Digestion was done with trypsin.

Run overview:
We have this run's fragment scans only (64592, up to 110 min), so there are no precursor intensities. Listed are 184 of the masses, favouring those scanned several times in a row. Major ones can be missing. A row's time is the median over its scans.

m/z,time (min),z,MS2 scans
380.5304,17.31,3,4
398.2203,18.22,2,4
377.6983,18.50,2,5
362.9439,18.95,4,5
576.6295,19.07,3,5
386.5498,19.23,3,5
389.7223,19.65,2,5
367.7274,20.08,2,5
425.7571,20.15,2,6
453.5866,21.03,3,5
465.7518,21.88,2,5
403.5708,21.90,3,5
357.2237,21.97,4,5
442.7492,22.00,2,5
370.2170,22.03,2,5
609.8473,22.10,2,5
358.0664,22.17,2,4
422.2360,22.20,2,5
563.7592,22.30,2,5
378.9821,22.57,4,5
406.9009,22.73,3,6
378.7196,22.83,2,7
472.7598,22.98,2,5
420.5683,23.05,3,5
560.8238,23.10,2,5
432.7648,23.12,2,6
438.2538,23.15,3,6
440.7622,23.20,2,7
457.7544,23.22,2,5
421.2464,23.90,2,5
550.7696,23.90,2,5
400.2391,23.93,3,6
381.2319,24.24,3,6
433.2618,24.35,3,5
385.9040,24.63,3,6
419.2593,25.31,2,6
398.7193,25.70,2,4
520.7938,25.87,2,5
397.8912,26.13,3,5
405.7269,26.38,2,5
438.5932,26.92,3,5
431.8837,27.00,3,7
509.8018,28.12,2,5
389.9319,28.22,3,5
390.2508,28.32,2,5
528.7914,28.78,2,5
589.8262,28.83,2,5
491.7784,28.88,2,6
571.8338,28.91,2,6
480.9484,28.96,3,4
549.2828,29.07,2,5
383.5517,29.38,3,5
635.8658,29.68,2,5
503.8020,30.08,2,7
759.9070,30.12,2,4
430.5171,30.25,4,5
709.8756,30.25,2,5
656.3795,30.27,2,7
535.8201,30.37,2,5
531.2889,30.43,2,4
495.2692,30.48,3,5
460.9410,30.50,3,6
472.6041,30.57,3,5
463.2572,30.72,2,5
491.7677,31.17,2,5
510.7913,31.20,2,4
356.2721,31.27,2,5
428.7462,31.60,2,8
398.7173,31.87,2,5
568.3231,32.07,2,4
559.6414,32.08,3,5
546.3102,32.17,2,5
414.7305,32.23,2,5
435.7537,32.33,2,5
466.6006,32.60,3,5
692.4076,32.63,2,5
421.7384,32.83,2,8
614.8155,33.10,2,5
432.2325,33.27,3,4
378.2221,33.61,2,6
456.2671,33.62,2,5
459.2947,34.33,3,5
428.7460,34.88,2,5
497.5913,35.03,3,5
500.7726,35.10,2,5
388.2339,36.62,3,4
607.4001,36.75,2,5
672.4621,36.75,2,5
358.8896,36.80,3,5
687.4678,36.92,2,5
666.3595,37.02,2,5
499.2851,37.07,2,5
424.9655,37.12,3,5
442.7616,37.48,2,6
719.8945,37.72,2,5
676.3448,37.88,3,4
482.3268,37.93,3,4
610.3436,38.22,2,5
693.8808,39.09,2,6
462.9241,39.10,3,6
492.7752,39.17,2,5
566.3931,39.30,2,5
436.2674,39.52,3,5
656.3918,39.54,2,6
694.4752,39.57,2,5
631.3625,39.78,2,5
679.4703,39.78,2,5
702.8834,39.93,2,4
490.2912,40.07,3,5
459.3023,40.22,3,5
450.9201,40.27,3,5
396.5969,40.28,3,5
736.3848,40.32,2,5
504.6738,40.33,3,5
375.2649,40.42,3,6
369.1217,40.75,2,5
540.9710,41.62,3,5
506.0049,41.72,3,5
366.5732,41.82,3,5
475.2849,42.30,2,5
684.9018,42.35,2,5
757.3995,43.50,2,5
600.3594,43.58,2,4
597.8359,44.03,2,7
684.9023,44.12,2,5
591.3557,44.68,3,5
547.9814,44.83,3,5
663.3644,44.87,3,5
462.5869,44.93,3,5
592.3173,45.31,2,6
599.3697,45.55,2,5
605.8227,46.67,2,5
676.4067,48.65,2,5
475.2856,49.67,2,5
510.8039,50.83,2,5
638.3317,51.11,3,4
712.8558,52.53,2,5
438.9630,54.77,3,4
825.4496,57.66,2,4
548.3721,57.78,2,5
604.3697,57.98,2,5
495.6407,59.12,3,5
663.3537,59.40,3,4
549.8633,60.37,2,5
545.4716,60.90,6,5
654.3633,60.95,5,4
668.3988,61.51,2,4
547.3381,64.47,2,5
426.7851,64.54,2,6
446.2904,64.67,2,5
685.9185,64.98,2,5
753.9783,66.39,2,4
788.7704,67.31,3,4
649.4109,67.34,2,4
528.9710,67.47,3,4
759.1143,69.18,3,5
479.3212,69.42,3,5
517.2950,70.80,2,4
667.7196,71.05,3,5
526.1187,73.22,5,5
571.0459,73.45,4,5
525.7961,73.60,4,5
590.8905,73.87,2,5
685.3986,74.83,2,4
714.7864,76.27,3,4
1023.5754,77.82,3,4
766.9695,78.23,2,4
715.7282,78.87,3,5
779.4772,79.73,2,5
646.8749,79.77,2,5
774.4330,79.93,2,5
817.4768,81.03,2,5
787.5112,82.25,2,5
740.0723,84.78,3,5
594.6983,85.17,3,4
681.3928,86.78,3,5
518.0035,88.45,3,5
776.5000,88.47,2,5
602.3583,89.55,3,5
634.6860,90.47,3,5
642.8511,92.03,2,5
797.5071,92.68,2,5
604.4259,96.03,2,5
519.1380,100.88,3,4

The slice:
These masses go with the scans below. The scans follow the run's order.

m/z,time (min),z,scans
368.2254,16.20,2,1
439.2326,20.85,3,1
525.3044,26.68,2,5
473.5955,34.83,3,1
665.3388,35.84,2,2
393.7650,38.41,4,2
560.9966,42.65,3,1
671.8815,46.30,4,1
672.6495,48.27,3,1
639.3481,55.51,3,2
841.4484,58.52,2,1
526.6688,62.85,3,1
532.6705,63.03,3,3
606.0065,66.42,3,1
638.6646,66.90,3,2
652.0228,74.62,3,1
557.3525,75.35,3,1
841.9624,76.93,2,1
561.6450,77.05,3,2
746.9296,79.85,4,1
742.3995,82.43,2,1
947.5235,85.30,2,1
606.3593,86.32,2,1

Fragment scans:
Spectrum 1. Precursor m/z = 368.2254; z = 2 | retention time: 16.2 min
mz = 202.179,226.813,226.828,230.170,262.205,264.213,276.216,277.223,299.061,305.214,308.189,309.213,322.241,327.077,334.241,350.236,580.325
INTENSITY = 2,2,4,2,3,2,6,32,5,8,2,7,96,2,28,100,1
Assignments: no ion series assigned
Proposed sequence: unassigned

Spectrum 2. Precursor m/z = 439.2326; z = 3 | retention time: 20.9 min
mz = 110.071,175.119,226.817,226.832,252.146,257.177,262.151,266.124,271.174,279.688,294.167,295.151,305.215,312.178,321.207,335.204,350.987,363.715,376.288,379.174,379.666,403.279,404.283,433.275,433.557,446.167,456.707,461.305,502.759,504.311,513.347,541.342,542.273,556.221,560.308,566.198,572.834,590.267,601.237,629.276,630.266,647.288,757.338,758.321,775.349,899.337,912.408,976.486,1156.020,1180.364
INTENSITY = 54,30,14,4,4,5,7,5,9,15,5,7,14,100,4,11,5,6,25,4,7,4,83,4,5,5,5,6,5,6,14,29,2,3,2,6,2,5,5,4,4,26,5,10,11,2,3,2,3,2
Assignments:
m/z 175.119: y1 +R
m/z 312.178: y2 +H
m/z 590.267: y4 +YD
m/z 647.288: y5 +G
m/z 775.349: y6 +Q
m/z 912.408: y7 +H
m/z 456.707: y7 2+
m/z 404.283: b1 +[+304.2071]-V
m/z 541.342: b2 +H
m/z 271.174: b2 2+
m/z 335.204: b3 2+ +Q
m/z 363.715: b4 2+ +G
m/z 502.759: b6 2+ +YD
m/z 294.167: y2-H2O
m/z 295.151: y2-NH3
m/z 629.276: y5-H2O
m/z 630.266: y5-NH3
m/z 757.338: y6-H2O
m/z 758.321: y6-NH3
m/z 379.174: y6-H2O 2+
m/z 379.666: y6-NH3 2+
m/z 376.288: a1
m/z 513.347: a2
m/z 433.557: precursor-NH3 3+
m/z 266.124: int HQ
m/z 110.071: immonium H
m/z 305.215: cleaved tag
Proposed sequence: [+304.2071]-VHQGYDHR
Assignment confidence: confident

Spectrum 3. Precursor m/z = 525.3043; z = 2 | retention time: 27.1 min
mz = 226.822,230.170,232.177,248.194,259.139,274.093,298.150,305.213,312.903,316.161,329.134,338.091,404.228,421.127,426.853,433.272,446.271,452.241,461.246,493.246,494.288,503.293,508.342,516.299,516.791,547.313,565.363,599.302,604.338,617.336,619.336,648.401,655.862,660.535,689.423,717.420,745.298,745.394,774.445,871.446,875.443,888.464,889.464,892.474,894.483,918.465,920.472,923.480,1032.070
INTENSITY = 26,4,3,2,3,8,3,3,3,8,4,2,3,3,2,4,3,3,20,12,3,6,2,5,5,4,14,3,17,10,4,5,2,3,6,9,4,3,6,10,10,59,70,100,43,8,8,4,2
Assignments:
m/z 446.271: y4
m/z 503.293: y5 +G
m/z 617.336: y7 +GG
m/z 433.272: b1 +[+304.2071]-Q
m/z 547.313: b3 +GG
m/z 604.338: b4 +G
m/z 717.420: b5 +I
m/z 774.445: b6 +G
m/z 259.139: y2-NH3
m/z 316.161: y3-NH3
m/z 689.423: a5
m/z 516.299: precursor-H2O 2+
m/z 516.791: precursor-NH3 2+
m/z 305.213: cleaved tag
Proposed sequence: [+304.2071]-QGGGIGTR
Assignment confidence: probable

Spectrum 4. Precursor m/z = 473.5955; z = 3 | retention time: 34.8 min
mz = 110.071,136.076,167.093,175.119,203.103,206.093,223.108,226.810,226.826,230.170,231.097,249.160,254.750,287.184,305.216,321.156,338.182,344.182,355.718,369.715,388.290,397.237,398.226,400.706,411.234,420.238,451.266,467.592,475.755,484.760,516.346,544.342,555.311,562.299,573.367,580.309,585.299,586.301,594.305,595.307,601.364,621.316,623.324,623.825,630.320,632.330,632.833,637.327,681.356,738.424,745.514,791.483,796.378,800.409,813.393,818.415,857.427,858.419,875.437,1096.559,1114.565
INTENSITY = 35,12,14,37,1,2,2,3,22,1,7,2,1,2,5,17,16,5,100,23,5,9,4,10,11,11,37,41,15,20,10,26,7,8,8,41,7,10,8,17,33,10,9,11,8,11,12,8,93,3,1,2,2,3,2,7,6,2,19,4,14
Assignments:
m/z 175.119: y1 +R
m/z 338.182: y2 +Y
m/z 451.266: y3 +L
m/z 580.309: y4 +E
m/z 681.356: y5 +T
m/z 738.424: b3 +[+304.2071]-NRY
m/z 369.715: b3 2+
m/z 420.238: b4 2+ +T
m/z 484.760: b5 2+ +E
m/z 321.156: y2-NH3
m/z 562.299: y4-H2O
m/z 411.234: b4-H2O 2+
m/z 475.755: b5-H2O 2+
m/z 467.592: precursor-H2O 3+
m/z 203.103: int TE-CO
m/z 231.097: int TE
m/z 344.182: int TEL
m/z 136.076: immonium Y
m/z 305.216: cleaved tag
Proposed sequence: [+304.2071]-NRYTELYR
Assignment confidence: likely

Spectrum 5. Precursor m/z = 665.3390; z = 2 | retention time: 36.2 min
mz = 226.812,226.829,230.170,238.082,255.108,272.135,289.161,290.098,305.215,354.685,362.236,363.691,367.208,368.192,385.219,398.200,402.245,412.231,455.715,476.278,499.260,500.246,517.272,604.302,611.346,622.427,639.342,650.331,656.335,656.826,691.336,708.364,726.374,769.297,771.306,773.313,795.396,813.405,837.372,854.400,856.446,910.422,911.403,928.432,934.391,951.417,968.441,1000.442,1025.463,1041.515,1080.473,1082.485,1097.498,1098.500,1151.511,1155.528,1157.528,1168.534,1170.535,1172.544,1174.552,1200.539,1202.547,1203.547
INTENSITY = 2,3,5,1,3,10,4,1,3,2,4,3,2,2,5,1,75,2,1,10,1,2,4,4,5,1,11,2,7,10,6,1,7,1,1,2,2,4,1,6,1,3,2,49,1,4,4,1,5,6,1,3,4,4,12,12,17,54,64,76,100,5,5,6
Assignments:
m/z 289.161: y2 +NR
m/z 402.245: y3 +L
m/z 517.272: y4 +D
m/z 604.302: y5 +S
m/z 691.336: y6 +S
m/z 854.400: y7 +Y
m/z 968.441: y8 +N
m/z 362.236: b1 +[+304.2071]-G
m/z 476.278: b2 +N
m/z 639.342: b3 +Y
m/z 726.374: b4 +S
m/z 813.405: b5 +S
m/z 928.432: b6 +D
m/z 1041.515: b7 +L
m/z 272.135: y2-NH3
m/z 385.219: y3-NH3
m/z 499.260: y4-H2O
m/z 500.246: y4-NH3
m/z 837.372: y7-NH3
m/z 951.417: y8-NH3
m/z 708.364: b4-H2O
m/z 795.396: b5-H2O
m/z 910.422: b6-H2O
m/z 911.403: b6-NH3
m/z 611.346: a3
m/z 656.335: precursor-H2O 2+
m/z 656.826: precursor-NH3 2+
m/z 290.098: int SSD
m/z 305.215: cleaved tag
Proposed sequence: [+304.2071]-GNYSSDLNR
Assignment confidence: confident

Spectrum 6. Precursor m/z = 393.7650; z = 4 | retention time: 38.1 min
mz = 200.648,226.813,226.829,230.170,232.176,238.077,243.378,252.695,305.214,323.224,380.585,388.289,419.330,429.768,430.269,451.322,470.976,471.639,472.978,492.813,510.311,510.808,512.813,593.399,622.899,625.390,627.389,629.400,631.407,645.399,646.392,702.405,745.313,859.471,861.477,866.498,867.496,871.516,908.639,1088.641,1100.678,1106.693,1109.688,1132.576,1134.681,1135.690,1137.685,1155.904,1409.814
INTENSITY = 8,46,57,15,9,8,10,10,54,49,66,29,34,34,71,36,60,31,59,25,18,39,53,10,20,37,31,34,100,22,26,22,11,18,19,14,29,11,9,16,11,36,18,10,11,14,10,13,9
Assignments: no ion series assigned
Proposed sequence: no peptide assigned

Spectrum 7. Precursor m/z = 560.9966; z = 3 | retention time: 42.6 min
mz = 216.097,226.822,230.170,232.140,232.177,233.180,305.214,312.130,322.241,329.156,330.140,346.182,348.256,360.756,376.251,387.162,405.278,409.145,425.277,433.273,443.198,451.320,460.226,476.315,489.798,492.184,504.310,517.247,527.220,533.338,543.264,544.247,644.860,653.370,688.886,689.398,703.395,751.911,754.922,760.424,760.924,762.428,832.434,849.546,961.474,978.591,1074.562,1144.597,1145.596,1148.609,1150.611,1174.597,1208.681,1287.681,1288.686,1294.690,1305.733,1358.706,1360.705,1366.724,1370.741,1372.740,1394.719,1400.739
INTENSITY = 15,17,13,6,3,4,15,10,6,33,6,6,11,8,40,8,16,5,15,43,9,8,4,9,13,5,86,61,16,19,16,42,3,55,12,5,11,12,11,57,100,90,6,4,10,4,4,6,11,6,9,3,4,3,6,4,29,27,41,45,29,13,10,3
Assignments:
m/z 360.756: y3 2+ +IK[+304.2071]R
m/z 849.546: y4 +E
m/z 425.277: y4 2+
m/z 978.591: y5 +E
m/z 489.798: y5 2+
m/z 1208.681: y7 +TE
m/z 1305.733: y8 +P
m/z 653.370: y8 2+
m/z 376.251: b1 +[+304.2071]-A
m/z 703.395: b4 +PTE
m/z 832.434: b5 +E
m/z 961.474: b6 +E
m/z 1074.562: b7 +I
m/z 644.860: y8-NH3 2+
m/z 348.256: a1
m/z 305.214: cleaved tag
Proposed sequence: [+304.2071]-APTEEEIK[+304.2071]R
Assignment confidence: confident

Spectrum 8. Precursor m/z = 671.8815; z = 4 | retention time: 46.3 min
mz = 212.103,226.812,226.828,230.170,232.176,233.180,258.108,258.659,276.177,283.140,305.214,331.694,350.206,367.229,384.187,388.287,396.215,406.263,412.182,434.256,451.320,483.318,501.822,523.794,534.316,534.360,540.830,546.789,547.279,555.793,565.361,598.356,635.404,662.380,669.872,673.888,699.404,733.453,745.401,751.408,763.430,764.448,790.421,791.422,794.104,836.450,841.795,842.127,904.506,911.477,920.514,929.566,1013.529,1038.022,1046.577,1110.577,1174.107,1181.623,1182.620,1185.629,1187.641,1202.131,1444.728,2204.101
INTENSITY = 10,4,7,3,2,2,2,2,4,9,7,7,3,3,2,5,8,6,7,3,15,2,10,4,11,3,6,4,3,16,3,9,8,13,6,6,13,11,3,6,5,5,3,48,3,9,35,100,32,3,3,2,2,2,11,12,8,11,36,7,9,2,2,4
Assignments:
m/z 451.320: y1 +K[+304.2071]
m/z 565.361: y2 +N
m/z 733.453: y4 +PA
m/z 367.229: y4 2+
m/z 501.822: y6 2+ +RL
m/z 673.888: y9 2+ +TQD
m/z 434.256: b1 +[+304.2071]-E
m/z 483.318: b3 2+ +VK[+304.2071]
m/z 540.830: b4 2+ +D
m/z 669.872: b6 2+ +EE
m/z 745.401: b14 3+
m/z 911.477: b10-NH3 2+
m/z 406.263: a1
m/z 305.214: cleaved tag
Proposed sequence: [+304.2071]-EVK[+304.2071]DEETQDRLPANK[+304.2071]
Assignment confidence: probable
Probably mixed in: [+304.2071]-TQQEIPNAETM[+15.9949]K[+304.2071], charge 3, m/z 672.03; its peaks: b2 534.316, y2 598.356, b3 662.380, y3 699.404, b4 791.422, b5 904.506, y6 1013.529, y7 1110.577

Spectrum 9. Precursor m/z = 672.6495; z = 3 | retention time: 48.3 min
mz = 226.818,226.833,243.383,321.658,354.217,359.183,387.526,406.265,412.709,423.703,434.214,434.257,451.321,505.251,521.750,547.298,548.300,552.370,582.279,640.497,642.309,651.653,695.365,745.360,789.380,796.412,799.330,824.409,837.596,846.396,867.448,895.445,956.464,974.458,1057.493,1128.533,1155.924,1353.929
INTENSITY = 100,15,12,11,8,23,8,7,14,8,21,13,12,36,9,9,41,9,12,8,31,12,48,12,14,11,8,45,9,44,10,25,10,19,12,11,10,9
Assignments:
m/z 434.214: y3 +GW[+15.9949]R
m/z 505.251: y4 +A
m/z 642.309: y5 +H
m/z 321.658: y5 2+
m/z 789.380: y6 +F
m/z 846.396: y7 +G
m/z 423.703: y7 2+
m/z 974.458: y8 +Q
m/z 434.257: b1 +[+304.2071]-E
m/z 548.300: b2 +N
m/z 695.365: b3 +F
m/z 824.409: b4 +E
m/z 895.445: b5 +A
m/z 359.183: y2-H2O
m/z 1057.493: y9-CH4SO
m/z 1128.533: y10-CH4SO
m/z 406.265: a1
m/z 796.412: a4
m/z 867.448: a5
Proposed sequence: [+304.2071]-ENFEAM[+15.9949]QGFHAGW[+15.9949]R
Assignment confidence: likely

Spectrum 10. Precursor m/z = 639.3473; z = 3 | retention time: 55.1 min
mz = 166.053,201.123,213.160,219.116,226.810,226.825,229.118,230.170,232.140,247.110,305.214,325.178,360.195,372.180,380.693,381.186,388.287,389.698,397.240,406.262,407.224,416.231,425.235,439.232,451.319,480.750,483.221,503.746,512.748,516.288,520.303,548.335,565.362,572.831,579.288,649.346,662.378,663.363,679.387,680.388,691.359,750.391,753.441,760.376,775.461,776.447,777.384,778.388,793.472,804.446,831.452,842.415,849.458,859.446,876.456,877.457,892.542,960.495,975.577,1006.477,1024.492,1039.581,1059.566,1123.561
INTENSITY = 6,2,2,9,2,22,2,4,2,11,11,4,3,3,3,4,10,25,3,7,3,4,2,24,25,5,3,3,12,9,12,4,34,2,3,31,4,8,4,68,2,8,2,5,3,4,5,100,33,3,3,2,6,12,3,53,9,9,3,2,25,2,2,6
Assignments:
m/z 451.319: y1 +K[+304.2071]
m/z 565.362: y2 +N
m/z 680.388: y3 +D
m/z 793.472: y4 +I
m/z 397.240: y4 2+
m/z 892.542: y5 +V
m/z 1039.581: y6 +M[+15.9949]
m/z 406.262: b1 +[+304.2071]-T
m/z 520.303: b2 +N
m/z 649.346: b3 +E
m/z 778.388: b4 +E
m/z 877.457: b5 +V
m/z 1024.492: b6 +M[+15.9949]
m/z 1123.561: b7 +V
m/z 548.335: y2-NH3
m/z 662.378: y3-H2O
m/z 663.363: y3-NH3
m/z 775.461: y4-H2O
m/z 776.447: y4-NH3
m/z 975.577: y6-CH4SO
m/z 760.376: b4-H2O
m/z 859.446: b5-H2O
m/z 960.495: b6-CH4SO
m/z 1006.477: b6-H2O
m/z 1059.566: b7-CH4SO
m/z 750.391: a4
m/z 849.458: a5
m/z 201.123: int EV-CO
m/z 213.160: int VI
m/z 219.116: int VM[+15.9949]-CO
m/z 229.118: int EV
m/z 247.110: int VM[+15.9949]
m/z 360.195: int M[+15.9949]VI
m/z 305.214: cleaved tag
Proposed sequence: [+304.2071]-TNEEVM[+15.9949]VIDNK[+304.2071]
Assignment confidence: confident

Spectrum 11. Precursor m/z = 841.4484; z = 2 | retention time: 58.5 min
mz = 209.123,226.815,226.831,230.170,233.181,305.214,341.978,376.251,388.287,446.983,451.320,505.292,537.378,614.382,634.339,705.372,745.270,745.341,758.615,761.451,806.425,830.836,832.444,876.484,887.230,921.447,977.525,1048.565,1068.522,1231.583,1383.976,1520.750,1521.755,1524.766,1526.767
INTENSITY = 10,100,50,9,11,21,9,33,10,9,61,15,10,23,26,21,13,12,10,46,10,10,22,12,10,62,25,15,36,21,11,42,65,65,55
Assignments:
m/z 451.320: y1 +K[+304.2071]
m/z 614.382: y2 +Y
m/z 761.451: y3 +F
m/z 876.484: y4 +D
m/z 977.525: y5 +T
m/z 1048.565: y6 +A
m/z 376.251: b1 +[+304.2071]-A
m/z 505.292: b2 +E
m/z 634.339: b3 +E
m/z 705.372: b4 +A
m/z 806.425: b5 +T
m/z 921.447: b6 +D
m/z 1068.522: b7 +F
m/z 1231.583: b8 +Y
m/z 832.444: precursor-H2O 2+
m/z 305.214: cleaved tag
Proposed sequence: [+304.2071]-AEEATDFYK[+304.2071]
Assignment confidence: confident

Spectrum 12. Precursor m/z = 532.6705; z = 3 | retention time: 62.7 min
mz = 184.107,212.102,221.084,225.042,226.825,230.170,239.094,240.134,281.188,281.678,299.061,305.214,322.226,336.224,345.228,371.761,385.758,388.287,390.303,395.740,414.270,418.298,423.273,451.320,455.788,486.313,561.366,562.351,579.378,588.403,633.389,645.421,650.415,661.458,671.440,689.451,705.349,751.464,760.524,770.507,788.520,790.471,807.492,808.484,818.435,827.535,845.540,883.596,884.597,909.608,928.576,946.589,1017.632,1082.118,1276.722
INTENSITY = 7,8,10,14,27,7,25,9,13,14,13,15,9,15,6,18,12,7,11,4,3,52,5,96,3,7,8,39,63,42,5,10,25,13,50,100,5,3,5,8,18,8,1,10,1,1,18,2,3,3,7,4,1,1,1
Assignments:
m/z 451.320: y1 +K[+304.2071]
m/z 579.378: y2 +Q
m/z 650.415: y3 +A
m/z 751.464: y4 +T
m/z 808.484: y5 +G
m/z 418.298: b1 +[+304.2071]-L
m/z 588.403: b3 +IG
m/z 689.451: b4 +T
m/z 788.520: b5 +V
m/z 845.540: b6 +G
m/z 946.589: b7 +T
m/z 1017.632: b8 +A
m/z 561.366: y2-H2O
m/z 562.351: y2-NH3
m/z 281.678: y2-NH3 2+
m/z 633.389: y3-NH3
m/z 790.471: y5-H2O
m/z 395.740: y5-H2O 2+
m/z 671.440: b4-H2O
m/z 770.507: b5-H2O
m/z 827.535: b6-H2O
m/z 928.576: b7-H2O
m/z 390.303: a1
m/z 661.458: a4
m/z 760.524: a5
m/z 305.214: cleaved tag
Proposed sequence: [+304.2071]-LIGTVGTAQK[+304.2071]
Assignment confidence: confident

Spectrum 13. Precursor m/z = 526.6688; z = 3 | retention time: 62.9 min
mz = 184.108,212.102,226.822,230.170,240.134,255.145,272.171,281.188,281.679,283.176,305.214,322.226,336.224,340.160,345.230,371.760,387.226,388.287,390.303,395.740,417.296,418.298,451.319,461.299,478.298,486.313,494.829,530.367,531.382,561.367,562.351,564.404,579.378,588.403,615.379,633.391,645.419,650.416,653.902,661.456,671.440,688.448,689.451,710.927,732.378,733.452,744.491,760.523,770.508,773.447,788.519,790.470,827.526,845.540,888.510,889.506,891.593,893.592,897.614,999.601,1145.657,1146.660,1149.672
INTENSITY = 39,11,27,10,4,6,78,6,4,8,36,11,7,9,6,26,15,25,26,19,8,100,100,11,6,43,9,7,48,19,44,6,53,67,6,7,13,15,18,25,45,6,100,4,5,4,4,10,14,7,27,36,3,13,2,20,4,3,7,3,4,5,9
Compared with scan 12, this peptide measures about 18.01 Da lighter. Recurring here: that scan's b1, b3, b4, b5, b6, y1, y2 and y3. Shifted by that mass: scan 12's y4 to 733.452, y5 to 790.470.
Assignments:
m/z 451.319: y1 +K[+304.2071]
m/z 579.378: y2 +Q
m/z 650.416: y3 +A
m/z 733.452: y4 +T[-18.0106]
m/z 790.470: y5 +G
m/z 395.740: y5 2+
m/z 418.298: b1 +[+304.2071]-L
m/z 531.382: b2 +I
m/z 588.403: b3 +G
m/z 689.451: b4 +T
m/z 788.519: b5 +V
m/z 845.540: b6 +G
m/z 561.367: y2-H2O
m/z 562.351: y2-NH3
m/z 281.679: y2-NH3 2+
m/z 633.391: y3-NH3
m/z 773.447: y5-NH3
m/z 387.226: y5-NH3 2+
m/z 671.440: b4-H2O
m/z 770.508: b5-H2O
m/z 827.526: b6-H2O
m/z 390.303: a1
m/z 661.456: a4
m/z 760.523: a5
m/z 212.102: int GT[-18.0106]A
m/z 240.134: int VGT[-18.0106]
m/z 340.160: int GT[-18.0106]AQ
m/z 305.214: cleaved tag
Proposed sequence: [+304.2071]-LIGTVGT[-18.0106]AQK[+304.2071]
Assignment confidence: probable

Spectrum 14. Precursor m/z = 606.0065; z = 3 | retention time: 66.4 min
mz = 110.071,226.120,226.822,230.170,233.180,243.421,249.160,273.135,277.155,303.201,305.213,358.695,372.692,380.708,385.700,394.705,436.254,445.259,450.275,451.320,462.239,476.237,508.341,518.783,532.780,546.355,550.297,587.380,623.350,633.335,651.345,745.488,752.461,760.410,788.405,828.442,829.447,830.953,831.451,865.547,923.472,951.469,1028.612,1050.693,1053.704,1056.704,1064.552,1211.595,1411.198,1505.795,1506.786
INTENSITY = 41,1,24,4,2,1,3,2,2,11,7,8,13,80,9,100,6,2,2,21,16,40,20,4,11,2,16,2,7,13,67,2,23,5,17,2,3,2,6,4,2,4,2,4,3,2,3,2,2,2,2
Assignments:
m/z 451.320: y1 +K[+304.2071]
m/z 508.341: y2 +G
m/z 303.201: y3 2+ +P
m/z 752.461: y4 +F
m/z 865.547: y5 +L
m/z 1028.612: y6 +Y
m/z 436.254: b1 +[+304.2071]-M
m/z 550.297: b2 +N
m/z 651.345: b3 +T
m/z 788.405: b4 +H
m/z 394.705: b4 2+
m/z 951.469: b5 +Y
m/z 476.237: b5 2+
m/z 1064.552: b6 +L
m/z 532.780: b6 2+
m/z 587.380: y3-H2O
m/z 633.335: b3-H2O
m/z 385.700: b4-H2O 2+
m/z 623.350: a3
m/z 760.410: a4
m/z 923.472: a5
m/z 249.160: int YL-CO
m/z 277.155: int YL
m/z 110.071: immonium H
m/z 305.213: cleaved tag
Proposed sequence: [+304.2071]-MNTHYLFPGK[+304.2071]
Assignment confidence: confident

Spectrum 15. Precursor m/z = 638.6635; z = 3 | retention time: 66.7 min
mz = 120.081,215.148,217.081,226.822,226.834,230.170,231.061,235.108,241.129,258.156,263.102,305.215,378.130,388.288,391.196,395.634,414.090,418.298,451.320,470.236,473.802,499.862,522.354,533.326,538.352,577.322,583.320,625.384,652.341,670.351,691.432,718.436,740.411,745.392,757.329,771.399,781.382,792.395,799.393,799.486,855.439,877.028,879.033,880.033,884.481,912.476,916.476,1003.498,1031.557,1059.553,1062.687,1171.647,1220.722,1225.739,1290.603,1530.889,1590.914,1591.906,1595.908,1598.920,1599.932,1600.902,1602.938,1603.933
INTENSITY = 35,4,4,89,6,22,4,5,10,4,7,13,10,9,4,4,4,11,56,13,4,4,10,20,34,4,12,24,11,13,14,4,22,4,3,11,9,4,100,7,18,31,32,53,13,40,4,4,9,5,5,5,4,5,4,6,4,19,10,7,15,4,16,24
Assignments:
m/z 451.320: y1 +K[+304.2071]
m/z 538.352: y2 +S
m/z 625.384: y3 +S
m/z 740.411: y4 +D
m/z 855.439: y5 +D
m/z 258.156: b2 +TR
m/z 470.236: b4 +PD
m/z 583.320: b5 +L
m/z 670.351: b6 +S
m/z 799.393: b7 +E
m/z 912.476: b8 +I
m/z 1059.553: b9 +F
m/z 241.129: b2-NH3
m/z 652.341: b6-H2O
m/z 781.382: b7-H2O
m/z 391.196: b7-H2O 2+
m/z 771.399: a7
m/z 884.481: a8
m/z 1031.557: a9
m/z 217.081: int SE
m/z 231.061: int DD
m/z 235.108: int FD-CO
m/z 263.102: int FD
m/z 378.130: int FDD
m/z 120.081: immonium F
m/z 305.215: cleaved tag
Proposed sequence: TRPDLSEIFDDSSK[+304.2071]
Assignment confidence: confident

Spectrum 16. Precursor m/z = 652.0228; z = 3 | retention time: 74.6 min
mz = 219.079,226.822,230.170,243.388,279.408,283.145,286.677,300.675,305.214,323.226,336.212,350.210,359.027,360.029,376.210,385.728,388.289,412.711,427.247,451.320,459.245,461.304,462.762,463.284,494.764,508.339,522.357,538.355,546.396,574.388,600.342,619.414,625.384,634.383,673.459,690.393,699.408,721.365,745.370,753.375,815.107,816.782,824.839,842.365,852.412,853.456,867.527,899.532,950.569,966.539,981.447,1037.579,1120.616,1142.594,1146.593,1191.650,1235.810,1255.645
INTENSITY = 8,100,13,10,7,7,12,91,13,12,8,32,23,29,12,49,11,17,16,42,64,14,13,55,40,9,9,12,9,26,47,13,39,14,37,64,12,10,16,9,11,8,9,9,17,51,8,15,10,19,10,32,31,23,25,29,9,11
Assignments:
m/z 690.393: y6
m/z 853.456: y7 +Y
m/z 966.539: y8 +L
m/z 1037.579: y9 +A
m/z 1255.645: y11 +AM[+15.9949]
m/z 463.284: b2 +[+304.2071]-SA
m/z 600.342: b3 +H
m/z 300.675: b3 2+
m/z 699.408: b4 +V
m/z 350.210: b4 2+
m/z 385.728: b5 2+ +A
m/z 459.245: b6 2+ +M[+15.9949]
m/z 494.764: b7 2+ +A
m/z 1120.616: y10-CH4SO
m/z 1191.650: y11-CH4SO
m/z 219.079: int AM[+15.9949]
m/z 305.214: cleaved tag
Proposed sequence: [+304.2071]-SAHVAM[+15.9949]ALYPLSAFR
Assignment confidence: confident

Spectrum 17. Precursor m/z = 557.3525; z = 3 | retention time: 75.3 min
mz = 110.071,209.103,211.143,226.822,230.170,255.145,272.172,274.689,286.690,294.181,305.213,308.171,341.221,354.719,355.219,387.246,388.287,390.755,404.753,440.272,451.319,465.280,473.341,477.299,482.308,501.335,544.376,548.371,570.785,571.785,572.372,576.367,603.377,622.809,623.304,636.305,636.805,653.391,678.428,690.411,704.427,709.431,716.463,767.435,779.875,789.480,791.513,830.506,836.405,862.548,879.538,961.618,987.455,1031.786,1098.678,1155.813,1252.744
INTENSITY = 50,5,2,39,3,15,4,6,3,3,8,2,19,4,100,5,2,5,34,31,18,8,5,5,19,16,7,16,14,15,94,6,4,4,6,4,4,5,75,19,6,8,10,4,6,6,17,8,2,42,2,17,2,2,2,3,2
Assignments:
m/z 272.172: y2 +PR
m/z 482.308: y4 +PL
m/z 678.428: y6 +PV
m/z 791.513: y7 +L
m/z 862.548: y8 +A
m/z 961.618: y9 +V
m/z 1098.678: y10 +H
m/z 501.335: b2 +[+304.2071]-PV
m/z 572.372: b3 +A
m/z 709.431: b4 +H
m/z 355.219: b4 2+
m/z 404.753: b5 2+ +V
m/z 879.538: b6 +A
m/z 440.272: b6 2+
m/z 255.145: y2-NH3
m/z 465.280: y4-NH3
m/z 473.341: a2
m/z 544.376: a3
m/z 209.103: int AH
m/z 211.143: int LP
m/z 294.181: int PVP
m/z 308.171: int VAH
m/z 110.071: immonium H
m/z 305.213: cleaved tag
Proposed sequence: [+304.2071]-PVAHVALPVPLPR
Assignment confidence: confident

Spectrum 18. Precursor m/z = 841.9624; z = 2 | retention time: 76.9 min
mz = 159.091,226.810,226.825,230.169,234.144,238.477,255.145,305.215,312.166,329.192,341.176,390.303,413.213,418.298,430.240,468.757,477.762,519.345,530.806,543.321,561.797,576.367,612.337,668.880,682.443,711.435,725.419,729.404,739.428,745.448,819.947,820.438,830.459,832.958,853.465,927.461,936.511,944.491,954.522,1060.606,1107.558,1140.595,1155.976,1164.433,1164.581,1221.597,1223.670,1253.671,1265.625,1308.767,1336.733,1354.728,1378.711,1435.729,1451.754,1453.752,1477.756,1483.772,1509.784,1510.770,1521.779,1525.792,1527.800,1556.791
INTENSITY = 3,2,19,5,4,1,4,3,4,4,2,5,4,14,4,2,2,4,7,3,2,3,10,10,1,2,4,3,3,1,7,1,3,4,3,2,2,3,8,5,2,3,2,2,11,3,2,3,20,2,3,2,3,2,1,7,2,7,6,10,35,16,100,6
Assignments:
m/z 329.192: y3 +GPR
m/z 430.240: y4 +T
m/z 543.321: y5 +L
m/z 729.404: y6 +W
m/z 830.459: y7 +T
m/z 944.491: y8 +N
m/z 1107.558: y9 +Y
m/z 1164.581: y10 +G
m/z 1265.625: y11 +T
m/z 418.298: b1 +[+304.2071]-L
m/z 519.345: b2 +T
m/z 576.367: b3 +G
m/z 739.428: b4 +Y
m/z 853.465: b5 +N
m/z 954.522: b6 +T
m/z 1140.595: b7 +W
m/z 1253.671: b8 +L
m/z 1354.728: b9 +T
m/z 255.145: y2-NH3
m/z 312.166: y3-NH3
m/z 413.213: y4-NH3
m/z 927.461: y8-NH3
m/z 936.511: b6-H2O
m/z 1336.733: b9-H2O
m/z 390.303: a1
m/z 711.435: a4
m/z 832.958: precursor-H2O 2+
m/z 159.091: immonium W
m/z 305.215: cleaved tag
Proposed sequence: [+304.2071]-LTGYNTWLTGPR
Assignment confidence: confident

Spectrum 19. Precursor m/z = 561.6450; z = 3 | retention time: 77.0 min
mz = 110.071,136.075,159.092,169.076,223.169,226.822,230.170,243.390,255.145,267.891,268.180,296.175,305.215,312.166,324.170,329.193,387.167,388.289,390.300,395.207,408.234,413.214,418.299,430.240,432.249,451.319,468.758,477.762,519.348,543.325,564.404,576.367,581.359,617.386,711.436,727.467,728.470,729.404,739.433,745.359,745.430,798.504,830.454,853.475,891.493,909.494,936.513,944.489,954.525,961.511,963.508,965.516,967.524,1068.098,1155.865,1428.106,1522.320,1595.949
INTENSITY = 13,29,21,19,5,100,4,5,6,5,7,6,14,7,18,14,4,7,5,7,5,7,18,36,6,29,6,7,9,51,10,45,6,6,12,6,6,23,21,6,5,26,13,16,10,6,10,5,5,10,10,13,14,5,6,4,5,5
Same neutral mass as scan 18, in a different charge state and at about the same time. Shared peaks include scan 18's b5, b6, y3, y4, y5, y6, y7 and y8.
Assignments:
m/z 329.193: y3 +GPR
m/z 430.240: y4 +T
m/z 543.325: y5 +L
m/z 729.404: y6 +W
m/z 830.454: y7 +T
m/z 944.489: y8 +N
m/z 418.299: b1 +[+304.2071]-L
m/z 519.348: b2 +T
m/z 576.367: b3 +G
m/z 739.433: b4 +Y
m/z 853.475: b5 +N
m/z 954.525: b6 +T
m/z 255.145: y2-NH3
m/z 312.166: y3-NH3
m/z 413.214: y4-NH3
m/z 936.513: b6-H2O
m/z 390.300: a1
m/z 711.436: a4
m/z 136.075: immonium Y
m/z 159.092: immonium W
m/z 305.215: cleaved tag
Proposed sequence: [+304.2071]-LTGYNTWLTGPR
Assignment confidence: confident

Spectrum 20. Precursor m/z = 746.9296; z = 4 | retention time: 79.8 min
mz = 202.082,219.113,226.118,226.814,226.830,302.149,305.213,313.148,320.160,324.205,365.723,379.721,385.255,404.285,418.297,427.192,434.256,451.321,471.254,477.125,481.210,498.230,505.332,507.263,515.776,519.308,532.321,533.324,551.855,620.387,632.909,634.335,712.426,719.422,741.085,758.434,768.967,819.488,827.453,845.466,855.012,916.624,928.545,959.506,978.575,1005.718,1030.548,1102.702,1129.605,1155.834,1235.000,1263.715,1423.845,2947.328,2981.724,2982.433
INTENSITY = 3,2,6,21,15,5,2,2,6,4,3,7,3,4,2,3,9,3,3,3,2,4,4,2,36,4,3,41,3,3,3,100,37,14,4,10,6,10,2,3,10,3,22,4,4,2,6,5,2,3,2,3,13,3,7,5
Assignments:
m/z 385.255: y3 +PLR
m/z 916.624: y5 +VK[+304.2071]
m/z 1102.702: y6 +W
m/z 551.855: y6 2+
m/z 620.387: y7 2+ +H
m/z 1423.845: y9 +PS
m/z 712.426: y9 2+
m/z 768.967: y10 2+ +I
m/z 819.488: y11 2+ +T
m/z 855.012: y12 2+ +A
m/z 928.545: y13 2+ +F
m/z 434.256: b1 +[+304.2071]-E
m/z 533.324: b2 +V
m/z 758.434: b4 +PQ
m/z 845.466: b5 +S
m/z 959.506: b6 +N
m/z 1030.548: b7 +A
m/z 1129.605: b8 +V
m/z 827.453: b5-H2O
m/z 505.332: a2
m/z 302.149: int FAT-H2O
m/z 313.148: int PQS
m/z 320.160: int FAT
m/z 427.192: int PQSN
m/z 498.230: int PQSNA
m/z 305.213: cleaved tag
Proposed sequence: [+304.2071]-EVPQSNAVFATIPSHWVK[+304.2071]PLR
Assignment confidence: confident

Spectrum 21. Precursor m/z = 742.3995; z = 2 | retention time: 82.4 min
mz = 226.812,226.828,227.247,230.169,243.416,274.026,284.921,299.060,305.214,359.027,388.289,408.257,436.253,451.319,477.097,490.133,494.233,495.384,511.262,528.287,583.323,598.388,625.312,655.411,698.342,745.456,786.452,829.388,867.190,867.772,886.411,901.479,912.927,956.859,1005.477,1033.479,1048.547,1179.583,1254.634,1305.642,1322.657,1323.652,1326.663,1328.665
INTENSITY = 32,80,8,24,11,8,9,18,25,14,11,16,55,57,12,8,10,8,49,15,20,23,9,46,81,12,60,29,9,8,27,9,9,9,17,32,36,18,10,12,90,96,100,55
Assignments:
m/z 451.319: y1 +K[+304.2071]
m/z 598.388: y2 +F
m/z 655.411: y3 +G
m/z 786.452: y4 +M
m/z 901.479: y5 +D
m/z 1048.547: y6 +F
m/z 436.253: b1 +[+304.2071]-M
m/z 583.323: b2 +F
m/z 698.342: b3 +D
m/z 829.388: b4 +M
m/z 886.411: b5 +G
m/z 1033.479: b6 +F
m/z 408.257: a1
m/z 305.214: cleaved tag
Proposed sequence: [+304.2071]-MFDMGFK[+304.2071]
Assignment confidence: confident

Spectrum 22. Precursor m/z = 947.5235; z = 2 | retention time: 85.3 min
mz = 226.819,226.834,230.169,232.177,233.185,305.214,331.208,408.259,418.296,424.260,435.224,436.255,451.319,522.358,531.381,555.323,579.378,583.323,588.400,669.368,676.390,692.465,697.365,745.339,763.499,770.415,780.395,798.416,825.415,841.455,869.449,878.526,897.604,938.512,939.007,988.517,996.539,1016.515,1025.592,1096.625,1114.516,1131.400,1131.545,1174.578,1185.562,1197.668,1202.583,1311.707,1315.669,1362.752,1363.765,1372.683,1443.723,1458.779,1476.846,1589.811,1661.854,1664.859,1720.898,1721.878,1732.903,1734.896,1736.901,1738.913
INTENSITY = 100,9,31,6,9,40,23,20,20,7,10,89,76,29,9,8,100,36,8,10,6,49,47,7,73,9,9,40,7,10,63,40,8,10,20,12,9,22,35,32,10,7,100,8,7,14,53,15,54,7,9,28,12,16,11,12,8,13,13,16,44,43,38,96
Assignments:
m/z 451.319: y1 +K[+304.2071]
m/z 522.358: y2 +A
m/z 579.378: y3 +G
m/z 692.465: y4 +L
m/z 763.499: y5 +A
m/z 878.526: y6 +D
m/z 1025.592: y7 +F
m/z 1096.625: y8 +A
m/z 1197.668: y9 +T
m/z 1458.779: y11 +FN
m/z 436.255: b1 +[+304.2071]-M
m/z 583.323: b2 +F
m/z 697.365: b3 +N
m/z 798.416: b4 +T
m/z 869.449: b5 +A
m/z 1016.515: b6 +F
m/z 1131.545: b7 +D
m/z 1202.583: b8 +A
m/z 1315.669: b9 +L
m/z 1372.683: b10 +G
m/z 1443.723: b11 +A
m/z 780.395: b4-H2O
m/z 1114.516: b7-NH3
m/z 1185.562: b8-NH3
m/z 408.259: a1
m/z 555.323: a2
m/z 669.368: a3
m/z 770.415: a4
m/z 841.455: a5
m/z 988.517: a6
m/z 938.512: precursor-H2O 2+
m/z 939.007: precursor-NH3 2+
m/z 305.214: cleaved tag
Proposed sequence: [+304.2071]-MFNTAFDALGAK[+304.2071]
Assignment confidence: confident

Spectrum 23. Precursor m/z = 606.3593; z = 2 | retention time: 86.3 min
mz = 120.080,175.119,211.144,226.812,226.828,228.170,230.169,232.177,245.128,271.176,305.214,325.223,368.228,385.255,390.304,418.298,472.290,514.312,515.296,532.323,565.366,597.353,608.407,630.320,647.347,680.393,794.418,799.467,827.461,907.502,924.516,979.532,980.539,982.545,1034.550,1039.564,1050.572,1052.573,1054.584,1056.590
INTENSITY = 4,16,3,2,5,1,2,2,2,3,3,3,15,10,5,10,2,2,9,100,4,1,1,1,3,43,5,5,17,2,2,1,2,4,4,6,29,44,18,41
Assignments:
m/z 175.119: y1 +R
m/z 385.255: y3 +PL
m/z 532.323: y4 +F
m/z 647.347: y5 +D
m/z 794.418: y6 +F
m/z 418.298: b1 +[+304.2071]-I
m/z 565.366: b2 +F
m/z 680.393: b3 +D
m/z 827.461: b4 +F
m/z 924.516: b5 +P
m/z 271.176: y2-NH3
m/z 368.228: y3-NH3
m/z 514.312: y4-H2O
m/z 515.296: y4-NH3
m/z 630.320: y5-NH3
m/z 390.304: a1
m/z 799.467: a4
m/z 597.353: precursor-H2O 2+
m/z 211.144: int PL
m/z 245.128: int FP
m/z 120.080: immonium F
m/z 305.214: cleaved tag
Proposed sequence: [+304.2071]-IFDFPLR
Assignment confidence: confident

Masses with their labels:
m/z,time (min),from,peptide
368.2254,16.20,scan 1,unknown
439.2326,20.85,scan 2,[+304.2071]-VHQGYDHR
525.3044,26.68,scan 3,[+304.2071]-QGGGIGTR
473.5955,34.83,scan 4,[+304.2071]-NRYTELYR (uncertain)
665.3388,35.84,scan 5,[+304.2071]-GNYSSDLNR
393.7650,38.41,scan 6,unknown
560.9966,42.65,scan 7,[+304.2071]-APTEEEIK[+304.2071]R
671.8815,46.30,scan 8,[+304.2071]-EVK[+304.2071]DEETQDRLPANK[+304.2071]
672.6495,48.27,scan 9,[+304.2071]-ENFEAM[+15.9949]QGFHAGW[+15.9949]R (uncertain)
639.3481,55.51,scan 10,[+304.2071]-TNEEVM[+15.9949]VIDNK[+304.2071]
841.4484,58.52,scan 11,[+304.2071]-AEEATDFYK[+304.2071]
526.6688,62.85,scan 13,[+304.2071]-LIGTVGT[-18.0106]AQK[+304.2071]
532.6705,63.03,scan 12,[+304.2071]-LIGTVGTAQK[+304.2071]
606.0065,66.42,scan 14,[+304.2071]-MNTHYLFPGK[+304.2071]
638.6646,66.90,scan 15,TRPDLSEIFDDSSK[+304.2071]
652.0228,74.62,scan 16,[+304.2071]-SAHVAM[+15.9949]ALYPLSAFR
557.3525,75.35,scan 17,[+304.2071]-PVAHVALPVPLPR
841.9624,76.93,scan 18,[+304.2071]-LTGYNTWLTGPR
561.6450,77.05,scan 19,[+304.2071]-LTGYNTWLTGPR
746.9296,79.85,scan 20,[+304.2071]-EVPQSNAVFATIPSHWVK[+304.2071]PLR
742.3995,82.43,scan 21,[+304.2071]-MFDMGFK[+304.2071]
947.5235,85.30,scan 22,[+304.2071]-MFNTAFDALGAK[+304.2071]
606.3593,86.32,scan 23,[+304.2071]-IFDFPLR